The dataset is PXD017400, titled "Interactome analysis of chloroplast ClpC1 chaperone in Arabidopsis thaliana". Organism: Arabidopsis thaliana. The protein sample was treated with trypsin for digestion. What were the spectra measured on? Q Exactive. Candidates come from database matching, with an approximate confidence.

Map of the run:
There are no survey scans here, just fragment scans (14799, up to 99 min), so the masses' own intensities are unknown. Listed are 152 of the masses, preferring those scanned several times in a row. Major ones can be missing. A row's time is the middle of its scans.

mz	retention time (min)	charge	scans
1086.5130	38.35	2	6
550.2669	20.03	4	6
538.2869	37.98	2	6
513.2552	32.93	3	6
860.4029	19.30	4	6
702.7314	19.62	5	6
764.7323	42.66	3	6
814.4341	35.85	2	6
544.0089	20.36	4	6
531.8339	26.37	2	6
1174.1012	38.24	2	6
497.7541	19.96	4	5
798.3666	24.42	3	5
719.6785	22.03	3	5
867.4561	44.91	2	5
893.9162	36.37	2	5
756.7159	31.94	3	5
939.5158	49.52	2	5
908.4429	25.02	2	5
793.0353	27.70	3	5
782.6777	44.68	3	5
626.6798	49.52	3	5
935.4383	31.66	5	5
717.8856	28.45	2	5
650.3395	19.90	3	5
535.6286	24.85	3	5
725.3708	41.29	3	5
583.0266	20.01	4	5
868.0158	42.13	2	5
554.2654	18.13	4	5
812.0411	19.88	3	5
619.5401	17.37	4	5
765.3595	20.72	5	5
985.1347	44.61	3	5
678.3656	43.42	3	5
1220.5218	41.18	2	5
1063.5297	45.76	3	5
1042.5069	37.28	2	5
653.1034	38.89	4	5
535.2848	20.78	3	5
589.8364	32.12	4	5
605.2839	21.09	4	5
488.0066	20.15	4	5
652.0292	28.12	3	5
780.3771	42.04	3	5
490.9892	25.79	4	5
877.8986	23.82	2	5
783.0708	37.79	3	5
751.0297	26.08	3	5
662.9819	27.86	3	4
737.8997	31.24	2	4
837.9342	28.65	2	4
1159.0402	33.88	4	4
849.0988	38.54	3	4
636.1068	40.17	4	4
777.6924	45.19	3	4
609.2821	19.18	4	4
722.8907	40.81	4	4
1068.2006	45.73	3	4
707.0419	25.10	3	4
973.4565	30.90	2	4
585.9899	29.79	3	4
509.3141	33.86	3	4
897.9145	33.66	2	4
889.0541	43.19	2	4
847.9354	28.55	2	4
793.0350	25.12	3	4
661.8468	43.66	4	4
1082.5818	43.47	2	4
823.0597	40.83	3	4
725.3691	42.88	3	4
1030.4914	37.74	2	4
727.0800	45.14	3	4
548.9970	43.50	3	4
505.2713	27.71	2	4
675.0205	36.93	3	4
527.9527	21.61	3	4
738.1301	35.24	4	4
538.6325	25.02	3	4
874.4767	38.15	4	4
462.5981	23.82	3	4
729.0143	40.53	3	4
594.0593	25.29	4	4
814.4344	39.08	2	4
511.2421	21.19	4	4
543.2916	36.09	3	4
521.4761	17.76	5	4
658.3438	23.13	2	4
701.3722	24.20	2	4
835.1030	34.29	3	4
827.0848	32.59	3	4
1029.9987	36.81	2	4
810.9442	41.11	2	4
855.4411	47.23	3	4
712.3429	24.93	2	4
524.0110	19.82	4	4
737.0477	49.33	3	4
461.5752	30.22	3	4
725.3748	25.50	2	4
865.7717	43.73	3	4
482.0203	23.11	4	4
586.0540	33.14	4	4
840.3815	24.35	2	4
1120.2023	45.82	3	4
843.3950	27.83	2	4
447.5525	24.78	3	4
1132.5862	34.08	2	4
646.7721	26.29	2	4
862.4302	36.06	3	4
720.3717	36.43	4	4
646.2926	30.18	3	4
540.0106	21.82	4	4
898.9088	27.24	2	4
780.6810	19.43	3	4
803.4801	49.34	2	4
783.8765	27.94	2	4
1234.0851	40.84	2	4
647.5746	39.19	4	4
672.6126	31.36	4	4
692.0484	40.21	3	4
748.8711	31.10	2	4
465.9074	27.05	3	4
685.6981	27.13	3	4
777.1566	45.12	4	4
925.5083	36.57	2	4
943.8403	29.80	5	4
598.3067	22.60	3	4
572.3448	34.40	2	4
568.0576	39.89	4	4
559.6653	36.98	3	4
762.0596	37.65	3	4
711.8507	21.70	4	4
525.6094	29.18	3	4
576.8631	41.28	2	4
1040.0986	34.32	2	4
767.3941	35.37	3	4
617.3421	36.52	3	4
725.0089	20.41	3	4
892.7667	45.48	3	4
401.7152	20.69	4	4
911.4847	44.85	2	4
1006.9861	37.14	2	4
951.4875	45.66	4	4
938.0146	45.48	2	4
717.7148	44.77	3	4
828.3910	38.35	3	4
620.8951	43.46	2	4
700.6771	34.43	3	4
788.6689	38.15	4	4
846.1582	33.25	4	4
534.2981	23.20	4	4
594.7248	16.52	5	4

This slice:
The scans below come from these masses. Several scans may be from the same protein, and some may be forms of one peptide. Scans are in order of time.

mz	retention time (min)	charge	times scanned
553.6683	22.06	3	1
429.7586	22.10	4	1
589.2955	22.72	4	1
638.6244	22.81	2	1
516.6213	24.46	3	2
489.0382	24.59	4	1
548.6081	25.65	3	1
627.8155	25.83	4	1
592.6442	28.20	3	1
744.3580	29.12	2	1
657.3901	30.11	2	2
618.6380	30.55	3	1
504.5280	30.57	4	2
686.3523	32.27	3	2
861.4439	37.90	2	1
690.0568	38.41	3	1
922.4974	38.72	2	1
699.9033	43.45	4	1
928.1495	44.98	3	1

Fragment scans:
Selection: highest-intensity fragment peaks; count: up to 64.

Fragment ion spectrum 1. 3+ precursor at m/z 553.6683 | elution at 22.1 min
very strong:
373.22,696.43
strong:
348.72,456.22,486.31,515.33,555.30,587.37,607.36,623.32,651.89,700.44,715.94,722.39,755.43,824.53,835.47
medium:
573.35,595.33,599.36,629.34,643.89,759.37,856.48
Suggested sequence: DLKEHVIKPIIPEK
Est. probability: 99%
Source protein: S-adenosylmethionine synthase 2 (SAM2, P17562)
What each peak is:
* 373.22 = y3+ +PEK
* 696.43 = y6+ +PII
* 348.72 = y6++
* 824.53 = y7+ +K
* 587.37 = y10++ +HVI
* 651.89 = y11++ +E
* 715.94 = y12++ +K
* 623.32 = b5+
* 722.39 = b6+ +V
* 835.47 = b7+ +I
* 643.89 = b11++

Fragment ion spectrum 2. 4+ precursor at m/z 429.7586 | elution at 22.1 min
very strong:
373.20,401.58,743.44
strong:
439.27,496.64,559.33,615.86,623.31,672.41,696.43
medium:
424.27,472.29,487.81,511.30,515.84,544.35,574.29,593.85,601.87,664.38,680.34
Suggested sequence: DLK[Carbamidomethyl]EHVIKPIIPEK
Est. probability: 10%
Close rivals: DLKEHVIK[Carbamidomethyl]PIIPEK, 10%; DLKEH[Carbamidomethyl]VIKPIIPEK, 5%; another sequence or form, 75%
Source protein: S-adenosylmethionine synthase 2 (SAM2, P17562), if the peptide is right
What each peak is (top candidate):
* 373.20 = y3+ +PEK
* 696.43 = y6+ +PII
* 496.64 = y12+++
* 680.34 = b5+
* 559.33 = b9++
* 615.86 = b10++ +I
* 672.41 = b11++ +I

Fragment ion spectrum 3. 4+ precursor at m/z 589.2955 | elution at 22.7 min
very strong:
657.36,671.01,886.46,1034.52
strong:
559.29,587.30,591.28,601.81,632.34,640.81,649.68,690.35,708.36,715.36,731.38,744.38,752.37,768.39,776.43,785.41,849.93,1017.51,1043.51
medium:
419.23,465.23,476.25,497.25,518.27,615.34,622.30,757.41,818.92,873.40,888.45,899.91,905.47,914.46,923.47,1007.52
Suggested sequence: VDEPSKYGVVVM[Oxidation]EESTGRVEK
Est. probability: 99%
Source protein: Mannose-1-phosphate guanylyltransferase 1 (CYT1, O22287)
What each peak is:
* 776.43 = y7+
* 905.47 = y8+ +E
* 1034.52 = y9+ +E
* 591.28 = y10++ +M[Oxidation]
* 640.81 = y11++ +V
* 690.35 = y12++ +V
* 768.39 = y14++ +GV
* 849.93 = y15++ +Y
* 671.01 = y18+++ +PSK
* 752.37 = y20+++ +DE
* 587.30 = b11++
* 888.45 = y8-NH3+
* 731.38 = y13-NH3++
* 419.23 = int YGVV
* 476.25 = int PSKY
* 632.34 = int PSKYGV

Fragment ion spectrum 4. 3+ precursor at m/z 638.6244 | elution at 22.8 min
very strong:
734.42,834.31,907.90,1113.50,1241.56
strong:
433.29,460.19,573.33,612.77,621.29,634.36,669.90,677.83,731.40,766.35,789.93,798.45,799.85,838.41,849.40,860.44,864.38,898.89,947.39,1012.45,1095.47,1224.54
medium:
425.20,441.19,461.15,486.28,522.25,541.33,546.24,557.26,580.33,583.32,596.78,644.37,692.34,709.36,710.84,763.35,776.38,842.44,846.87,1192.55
Suggested sequence: VSEEDIQTC[Propionamide]EERYNK
Est. probability: 90%
Source protein: Eukaryotic translation initiation factor 2 subunit alpha homolog (At2g40290, Q9SIZ2)
What each peak is:
* 580.33 = y4+
* 709.36 = y5+ +E
* 838.41 = y6+ +E
* 1012.45 = y7+ +C[Propionamide]
* 1113.50 = y8+ +T
* 557.26 = y8++
* 1241.56 = y9+ +Q
* 621.29 = y9++
* 677.83 = y10++ +I
* 799.85 = y12++ +ED
* 864.38 = y13++ +E
* 907.90 = y14++ +S
* 692.34 = y5-NH3+
* 1224.54 = y9-NH3+
* 612.77 = y9-NH3++
* 898.89 = y14-H2O++

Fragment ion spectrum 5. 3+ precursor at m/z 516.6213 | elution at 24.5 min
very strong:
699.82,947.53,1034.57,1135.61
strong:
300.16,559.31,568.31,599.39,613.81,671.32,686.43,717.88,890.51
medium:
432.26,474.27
Suggested sequence: IGEITSGGFSPNLKK
Est. probability: 99%
Source protein: Aminomethyltransferase, mitochondrial (GDCST, O65396)
What each peak is:
* 599.39 = y5+
* 686.43 = y6+ +S
* 890.51 = y8+ +GF
* 947.53 = y9+ +G
* 474.27 = y9++
* 1034.57 = y10+ +S
* 1135.61 = y11+ +T
* 568.31 = y11++
* 717.88 = y14++ +GEI
* 300.16 = b3+ +IGE

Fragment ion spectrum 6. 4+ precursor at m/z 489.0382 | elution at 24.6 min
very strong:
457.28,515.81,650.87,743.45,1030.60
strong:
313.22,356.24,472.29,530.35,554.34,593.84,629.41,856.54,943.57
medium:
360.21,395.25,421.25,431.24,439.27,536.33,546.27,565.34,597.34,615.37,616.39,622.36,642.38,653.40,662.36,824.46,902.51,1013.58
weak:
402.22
Suggested sequence: GGLKTPVGGGVSSLNVNLRK
Est. probability: 99%
Source protein: Isocitrate dehydrogenase [NAD] regulatory subunit 2, mitochondrial (IDH2, P93032)
What each peak is:
* 530.35 = y4+
* 629.41 = y5+ +V
* 743.45 = y6+ +N
* 856.54 = y7+ +L
* 943.57 = y8+ +S
* 472.29 = y8++
* 1030.60 = y9+ +S
* 515.81 = y9++
* 565.34 = y10++ +V
* 593.84 = y11++ +G
* 622.36 = y12++ +G
* 650.87 = y13++ +G
* 457.28 = b5+
* 554.34 = b6+ +P
* 653.40 = b7+ +V
* 824.46 = b10+ +GGG
* 1013.58 = y9-NH3+
* 439.27 = b5-H2O+

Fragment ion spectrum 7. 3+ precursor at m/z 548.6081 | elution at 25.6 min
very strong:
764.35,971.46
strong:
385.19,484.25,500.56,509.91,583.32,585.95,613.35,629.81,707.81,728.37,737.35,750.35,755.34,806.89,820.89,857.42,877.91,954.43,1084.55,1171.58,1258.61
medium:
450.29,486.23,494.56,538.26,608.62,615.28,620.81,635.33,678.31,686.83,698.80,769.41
Suggested sequence: GITNSSLNEDYFKR
Est. probability: 99%
Source protein: Pyruvate, phosphate dikinase regulatory protein 1, chloroplastic (RP1, O49562)
What each peak is:
* 450.29 = y3+ +FKR
* 613.35 = y4+ +Y
* 728.37 = y5+ +D
* 857.42 = y6+ +E
* 971.46 = y7+ +N
* 486.23 = y7++
* 1084.55 = y8+ +L
* 1171.58 = y9+ +S
* 1258.61 = y10+ +S
* 629.81 = y10++
* 686.83 = y11++ +N
* 737.35 = y12++ +T
* 954.43 = y7-NH3+
* 620.81 = y10-H2O++
* 678.31 = y11-NH3++

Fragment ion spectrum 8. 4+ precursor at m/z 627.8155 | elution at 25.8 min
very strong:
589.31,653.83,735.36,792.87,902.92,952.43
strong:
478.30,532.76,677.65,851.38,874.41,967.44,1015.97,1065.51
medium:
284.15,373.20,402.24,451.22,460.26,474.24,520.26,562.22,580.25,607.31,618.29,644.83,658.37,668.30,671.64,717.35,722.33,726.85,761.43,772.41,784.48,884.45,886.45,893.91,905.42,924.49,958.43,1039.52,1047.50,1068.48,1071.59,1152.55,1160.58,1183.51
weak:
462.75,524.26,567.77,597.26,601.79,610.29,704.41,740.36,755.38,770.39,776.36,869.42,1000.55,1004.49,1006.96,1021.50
Suggested sequence: KIHVPEGYDYELYNRNDINR
Est. probability: 99%
Source protein: UDP-arabinopyranose mutase 2 (RGP2, Q9LFW1)
What each peak is:
* 451.22 = y7++
* 532.76 = y8++ +Y
* 589.31 = y9++ +L
* 653.83 = y10++ +E
* 735.36 = y11++ +Y
* 792.87 = y12++ +D
* 874.41 = y13++ +Y
* 902.92 = y14++ +G
* 967.44 = y15++ +E
* 1015.97 = y16++ +P
* 677.65 = y16+++
* 1065.51 = y17++ +V
* 704.41 = b6+
* 761.43 = b7+ +G
* 924.49 = b8+ +Y
* 462.75 = b8++
* 1039.52 = b9+ +D
* 520.26 = b9++
* 601.79 = b10++ +Y
* 770.39 = y6-NH3+
* 884.45 = y7-NH3+
* 1047.50 = y8-NH3+
* 524.26 = y8-NH3++
* 1160.58 = y9-NH3+
* 644.83 = y10-H2O++
* 726.85 = y11-NH3++
* 893.91 = y14-H2O++
* 958.43 = y15-H2O++
* 1006.96 = y16-H2O++
* 1021.50 = b9-H2O+
* 562.22 = int PEGYD
Further peaks fit a co-eluting peptide: TSLTEDFSPEK/2 at m/z 627.30, with y5+ 607.31, y6+ 722.33, y7+ 851.38, y8+ 952.43, y10+ 1152.55

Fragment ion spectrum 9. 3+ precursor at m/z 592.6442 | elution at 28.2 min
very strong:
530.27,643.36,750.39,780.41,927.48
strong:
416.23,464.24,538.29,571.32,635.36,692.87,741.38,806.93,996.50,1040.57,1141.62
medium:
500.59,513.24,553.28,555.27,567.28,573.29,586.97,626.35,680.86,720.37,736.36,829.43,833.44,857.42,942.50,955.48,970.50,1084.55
Suggested sequence: YLDDKTIFHLNPSGR
Est. probability: 99%
Source protein: S-adenosylmethionine synthase 2 (SAM2, P17562)
What each peak is:
* 416.23 = y4+
* 530.27 = y5+ +N
* 643.36 = y6+ +L
* 780.41 = y7+ +H
* 927.48 = y8+ +F
* 464.24 = y8++
* 1040.57 = y9+ +I
* 1141.62 = y10+ +T
* 571.32 = y10++
* 635.36 = y11++ +K
* 692.87 = y12++ +D
* 750.39 = y13++ +D
* 500.59 = y13+++
* 806.93 = y14++ +L
* 538.29 = y14+++
* 736.36 = b6+
* 996.50 = b8+ +IF
* 567.28 = b9++ +H
* 513.24 = y5-NH3+
* 741.38 = y13-H2O++
* 720.37 = b12-H2O++
* 586.97 = precursor-NH3+++

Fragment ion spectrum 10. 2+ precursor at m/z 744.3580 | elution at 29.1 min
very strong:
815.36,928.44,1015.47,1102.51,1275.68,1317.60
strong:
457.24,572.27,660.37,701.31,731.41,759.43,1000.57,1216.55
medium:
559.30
Compared with scan 7, the neutral mass is about 156.10 Da lighter. Shifted by that mass: that scan's y5+ to 572.27 (y4+ here), y6+ to 701.31 (y5+ here), y7+ to 815.36 (y6+ here), y8+ to 928.44 (y7+ here), y9+ to 1015.47 (y8+ here).
Suggested sequence: GITNSSLNEDYFK
Est. probability: 99%
Source protein: Pyruvate, phosphate dikinase regulatory protein 1, chloroplastic (RP1, O49562)
What each peak is:
* 572.27 = y4+
* 701.31 = y5+ +E
* 815.36 = y6+ +N
* 928.44 = y7+ +L
* 1015.47 = y8+ +S
* 1102.51 = y9+ +S
* 1216.55 = y10+ +N
* 1317.60 = y11+ +T

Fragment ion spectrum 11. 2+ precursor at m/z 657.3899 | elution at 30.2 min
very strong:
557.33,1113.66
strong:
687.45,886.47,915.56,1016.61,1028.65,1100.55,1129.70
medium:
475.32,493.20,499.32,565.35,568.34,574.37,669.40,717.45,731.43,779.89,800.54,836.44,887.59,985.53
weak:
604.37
Suggested sequence: SLPEGLLESIKK
Est. probability: 90%
Source protein: Isocitrate dehydrogenase [NAD] regulatory subunit 2, mitochondrial (IDH2, P93032)
What each peak is:
* 475.32 = y4+
* 604.37 = y5+ +E
* 717.45 = y6+ +L
* 1016.61 = y9+ +EGL
* 1113.66 = y10+ +P
* 557.33 = y10++

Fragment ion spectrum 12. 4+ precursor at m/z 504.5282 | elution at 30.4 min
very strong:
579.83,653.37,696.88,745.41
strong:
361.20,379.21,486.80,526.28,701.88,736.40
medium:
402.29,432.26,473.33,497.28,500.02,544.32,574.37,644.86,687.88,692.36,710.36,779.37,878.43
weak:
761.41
Suggested sequence: HLQFPSFADRLETAVKR
Est. probability: 99%
Source protein: Isocitrate dehydrogenase [NAD] regulatory subunit 2, mitochondrial (IDH2, P93032)
What each peak is:
* 402.29 = y3+ +VKR
* 574.37 = y5+ +TA
* 486.80 = y8++ +RLE
* 544.32 = y9++ +D
* 579.83 = y10++ +A
* 653.37 = y11++ +F
* 696.88 = y12++ +S
* 745.41 = y13++ +P
* 497.28 = y13+++
* 379.21 = b3+ +HLQ
* 526.28 = b4+ +F
* 710.36 = b6+ +PS
* 644.86 = y11-NH3++
* 687.88 = y12-H2O++
* 736.40 = y13-H2O++
* 361.20 = b3-H2O+
* 692.36 = b6-H2O+
* 500.02 = precursor-H2O++++

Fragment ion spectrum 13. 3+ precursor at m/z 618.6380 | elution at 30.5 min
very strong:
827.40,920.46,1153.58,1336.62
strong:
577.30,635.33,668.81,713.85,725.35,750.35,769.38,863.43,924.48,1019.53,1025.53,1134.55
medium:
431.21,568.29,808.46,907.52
Suggested sequence: unknown

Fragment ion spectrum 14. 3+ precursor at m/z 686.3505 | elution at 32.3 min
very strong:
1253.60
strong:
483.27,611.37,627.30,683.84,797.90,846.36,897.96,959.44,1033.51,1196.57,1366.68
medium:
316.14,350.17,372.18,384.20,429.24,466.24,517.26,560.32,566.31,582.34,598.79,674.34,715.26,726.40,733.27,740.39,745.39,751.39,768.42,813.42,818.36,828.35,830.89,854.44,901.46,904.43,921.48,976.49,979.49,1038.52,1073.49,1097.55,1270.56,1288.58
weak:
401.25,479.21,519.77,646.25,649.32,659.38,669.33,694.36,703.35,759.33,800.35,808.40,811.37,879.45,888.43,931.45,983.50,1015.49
Suggested sequence: VYSIDLIGYGYSDKPNPR
Est. probability: 99%
Source protein: hypothetical protein (AT9943_LOCUS19608, A0A7G2F8W7)
What each peak is:
* 483.27 = y4+
* 611.37 = y5+ +K
* 726.40 = y6+ +D
* 813.42 = y7+ +S
* 976.49 = y8+ +Y
* 1033.51 = y9+ +G
* 517.26 = y9++
* 1196.57 = y10+ +Y
* 598.79 = y10++
* 1253.60 = y11+ +G
* 627.30 = y11++
* 1366.68 = y12+ +I
* 683.84 = y12++
* 740.39 = y13++ +L
* 797.90 = y14++ +D
* 854.44 = y15++ +I
* 897.96 = y16++ +S
* 979.49 = y17++ +Y
* 350.17 = b3+ +VYS
* 466.24 = y4-NH3+
* 1015.49 = y9-H2O+
* 479.21 = int YSID

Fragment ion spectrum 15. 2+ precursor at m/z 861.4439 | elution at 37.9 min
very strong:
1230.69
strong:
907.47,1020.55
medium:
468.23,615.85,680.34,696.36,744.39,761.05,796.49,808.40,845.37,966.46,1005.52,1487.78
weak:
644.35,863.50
Suggested sequence: YAPC[Carbamidomethyl]PLLVQYVDAGR
Est. probability: 90%
Source protein: 3-hydroxyacyl-CoA dehydrogenase family protein (At3g15290, Q9LDF5)
What each peak is:
* 680.34 = y6+
* 808.40 = y7+ +Q
* 907.47 = y8+ +V
* 1020.55 = y9+ +L
* 1230.69 = y11+ +PL
* 615.85 = y11++
* 1487.78 = y13+ +PC[Carbamidomethyl]
* 744.39 = y13++

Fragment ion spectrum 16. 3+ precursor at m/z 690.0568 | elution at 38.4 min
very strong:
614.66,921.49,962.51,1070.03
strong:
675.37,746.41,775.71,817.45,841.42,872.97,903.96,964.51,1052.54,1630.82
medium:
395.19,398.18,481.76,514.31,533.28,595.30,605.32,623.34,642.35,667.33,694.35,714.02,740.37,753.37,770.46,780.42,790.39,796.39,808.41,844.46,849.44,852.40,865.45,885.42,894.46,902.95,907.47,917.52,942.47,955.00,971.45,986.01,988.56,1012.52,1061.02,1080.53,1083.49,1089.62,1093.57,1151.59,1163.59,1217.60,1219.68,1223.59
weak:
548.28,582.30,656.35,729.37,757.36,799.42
Suggested sequence: IIPGQDIIETAFKQPEIR
Est. probability: 99%
Source protein: Serine aminopeptidase S33 domain-containing protein (AN1_LOCUS10407, A0A654F5J5)
What each peak is:
* 642.35 = y5+
* 770.46 = y6+ +K
* 917.52 = y7+ +F
* 988.56 = y8+ +A
* 1089.62 = y9+ +T
* 780.42 = y13++
* 844.46 = y14++ +Q
* 872.97 = y15++ +G
* 921.49 = y16++ +P
* 614.66 = y16+++
* 962.51 = b9-NH3+
* 817.45 = b15-H2O++
Further peaks fit a co-eluting peptide: WAHPIPFPETGC[Carbamidomethyl]VLVATEKLDGYR/4 at m/z 689.86, with b3+ 395.19, b5+ 605.32, b7+ 849.44, y9+ 1052.54

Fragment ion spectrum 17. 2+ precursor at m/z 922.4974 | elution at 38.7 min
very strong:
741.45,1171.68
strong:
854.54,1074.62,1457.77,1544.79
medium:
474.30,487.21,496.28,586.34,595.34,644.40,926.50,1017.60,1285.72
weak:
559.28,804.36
Suggested sequence: SVISGDNPGYLPGILDVK
Est. probability: 99%
Source protein: S-sulfo-L-cysteine synthase (O-acetyl-L-serine-dependent), chloroplastic (CS26, O22682)
What each peak is:
* 474.30 = y4+
* 644.40 = y6+ +GI
* 741.45 = y7+ +P
* 854.54 = y8+ +L
* 1017.60 = y9+ +Y
* 1074.62 = y10+ +G
* 1171.68 = y11+ +P
* 586.34 = y11++
* 1285.72 = y12+ +N
* 1457.77 = y14+ +GD
* 1544.79 = y15+ +S
* 559.28 = b6+
* 496.28 = int PGILD
* 595.34 = int PGILDV

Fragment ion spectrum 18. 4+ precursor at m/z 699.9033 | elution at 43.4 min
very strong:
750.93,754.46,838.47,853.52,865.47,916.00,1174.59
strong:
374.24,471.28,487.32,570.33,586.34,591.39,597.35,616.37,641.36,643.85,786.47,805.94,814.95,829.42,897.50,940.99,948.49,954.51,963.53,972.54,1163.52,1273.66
Suggested sequence: LVAPPLYVLTTQTLDKEQGIEILNK
Est. probability: 99%
Source protein: Eukaryotic translation initiation factor 2 subunit alpha homolog (At2g40290, Q9SIZ2)
What each peak is:
* 374.24 = y3+ +LNK
* 487.32 = y4+ +I
* 616.37 = y5+ +E
* 786.47 = y7+ +GI
* 586.34 = y10++ +KEQ
* 643.85 = y11++ +D
* 750.93 = y13++ +TL
* 814.95 = y14++ +Q
* 865.47 = y15++ +T
* 916.00 = y16++ +T
* 972.54 = y17++ +L
* 838.47 = y22+++
* 591.39 = b6+
* 754.46 = b7+ +Y
* 853.52 = b8+ +V
* 897.50 = y8-NH3+
* 805.94 = y14-H2O++
* 963.53 = y17-H2O++
* 570.33 = int PPLYV

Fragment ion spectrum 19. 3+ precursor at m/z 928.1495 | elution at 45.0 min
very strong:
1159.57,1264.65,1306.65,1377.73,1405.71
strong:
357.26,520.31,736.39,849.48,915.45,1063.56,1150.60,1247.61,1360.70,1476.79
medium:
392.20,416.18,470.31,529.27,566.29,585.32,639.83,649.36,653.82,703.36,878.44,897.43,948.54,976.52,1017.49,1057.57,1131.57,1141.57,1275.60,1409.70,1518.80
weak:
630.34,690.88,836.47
Suggested sequence: DKLLDGSGEPFFVLNSDVISEYPLK
Est. probability: 99%
Source protein: Mannose-1-phosphate guanylyltransferase 1 (CYT1, O22287)
What each peak is:
* 520.31 = y4+
* 649.36 = y5+ +E
* 736.39 = y6+ +S
* 849.48 = y7+ +I
* 948.54 = y8+ +V
* 1063.56 = y9+ +D
* 1150.60 = y10+ +S
* 1264.65 = y11+ +N
* 1377.73 = y12+ +L
* 1476.79 = y13+ +V
* 470.31 = b4+
* 585.32 = b5+ +D
* 915.45 = b9+
* 1159.57 = b11+ +PF
* 1306.65 = b12+ +F
* 653.82 = b12++
* 1405.71 = b13+ +V
* 703.36 = b13++
* 1518.80 = b14+ +L
* 1247.61 = y11-NH3+
* 1360.70 = y12-NH3+
* 897.43 = b9-H2O+
* 1141.57 = b11-H2O+
* 1131.57 = a11+
* 416.18 = int NSDV

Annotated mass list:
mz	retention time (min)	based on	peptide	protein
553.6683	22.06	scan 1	DLKEHVIKPIIPEK	SAM2
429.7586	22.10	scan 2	DLK[Carbamidomethyl]EHVIKPIIPEK (only a guess)	SAM2, if the peptide is right
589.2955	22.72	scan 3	VDEPSKYGVVVM[Oxidation]EESTGRVEK	CYT1
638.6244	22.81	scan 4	VSEEDIQTC[Propionamide]EERYNK	At2g40290
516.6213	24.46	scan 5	IGEITSGGFSPNLKK	GDCST
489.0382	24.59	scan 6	GGLKTPVGGGVSSLNVNLRK	IDH2
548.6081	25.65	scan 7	GITNSSLNEDYFKR	RP1
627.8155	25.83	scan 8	KIHVPEGYDYELYNRNDINR	RGP2
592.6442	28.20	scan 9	YLDDKTIFHLNPSGR	SAM2
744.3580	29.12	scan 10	GITNSSLNEDYFK	RP1
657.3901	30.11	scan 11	SLPEGLLESIKK	IDH2
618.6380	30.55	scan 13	no label	-
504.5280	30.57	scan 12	HLQFPSFADRLETAVKR	IDH2
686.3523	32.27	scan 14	VYSIDLIGYGYSDKPNPR	hypothetical protein (A0A7G2F8W7)
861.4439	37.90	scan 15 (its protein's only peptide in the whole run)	YAPC[Carbamidomethyl]PLLVQYVDAGR	3-hydroxyacyl-CoA dehydrogenase family protein (Q9LDF5) (rests on one peptide)
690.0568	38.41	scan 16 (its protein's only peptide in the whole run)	IIPGQDIIETAFKQPEIR	Serine aminopeptidase S33 domain-containing protein (A0A654F5J5) (rests on one peptide)
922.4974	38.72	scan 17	SVISGDNPGYLPGILDVK	CS26
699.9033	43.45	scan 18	LVAPPLYVLTTQTLDKEQGIEILNK	At2g40290
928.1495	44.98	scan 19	DKLLDGSGEPFFVLNSDVISEYPLK	CYT1

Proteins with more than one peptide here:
- Scans 1 and 9: 2 peptides of S-adenosylmethionine synthase 2 (SAM2, P17562). These scans cover residues 209-237 of its 393 residues. Scan 2 may belong here too.
- Scans 3 and 19: 2 peptides of Mannose-1-phosphate guanylyltransferase 1 (CYT1, O22287). These scans cover residues 95-119 and 139-159 of its 361 residues.
- Scans 4 and 18: 2 peptides of Eukaryotic translation initiation factor 2 subunit alpha homolog (At2g40290, Q9SIZ2). These scans cover residues 94-108 and 245-269 of its 344 residues.
- Scans 6, 11 and 12: 3 peptides of Isocitrate dehydrogenase [NAD] regulatory subunit 2, mitochondrial (IDH2, P93032). These scans cover residues 80-91, 98-117 and 321-337 of its 367 residues.
- Scans 7 and 10: 2 peptides of Pyruvate, phosphate dikinase regulatory protein 1, chloroplastic (RP1, O49562). These scans cover residues 228-241 of its 403 residues.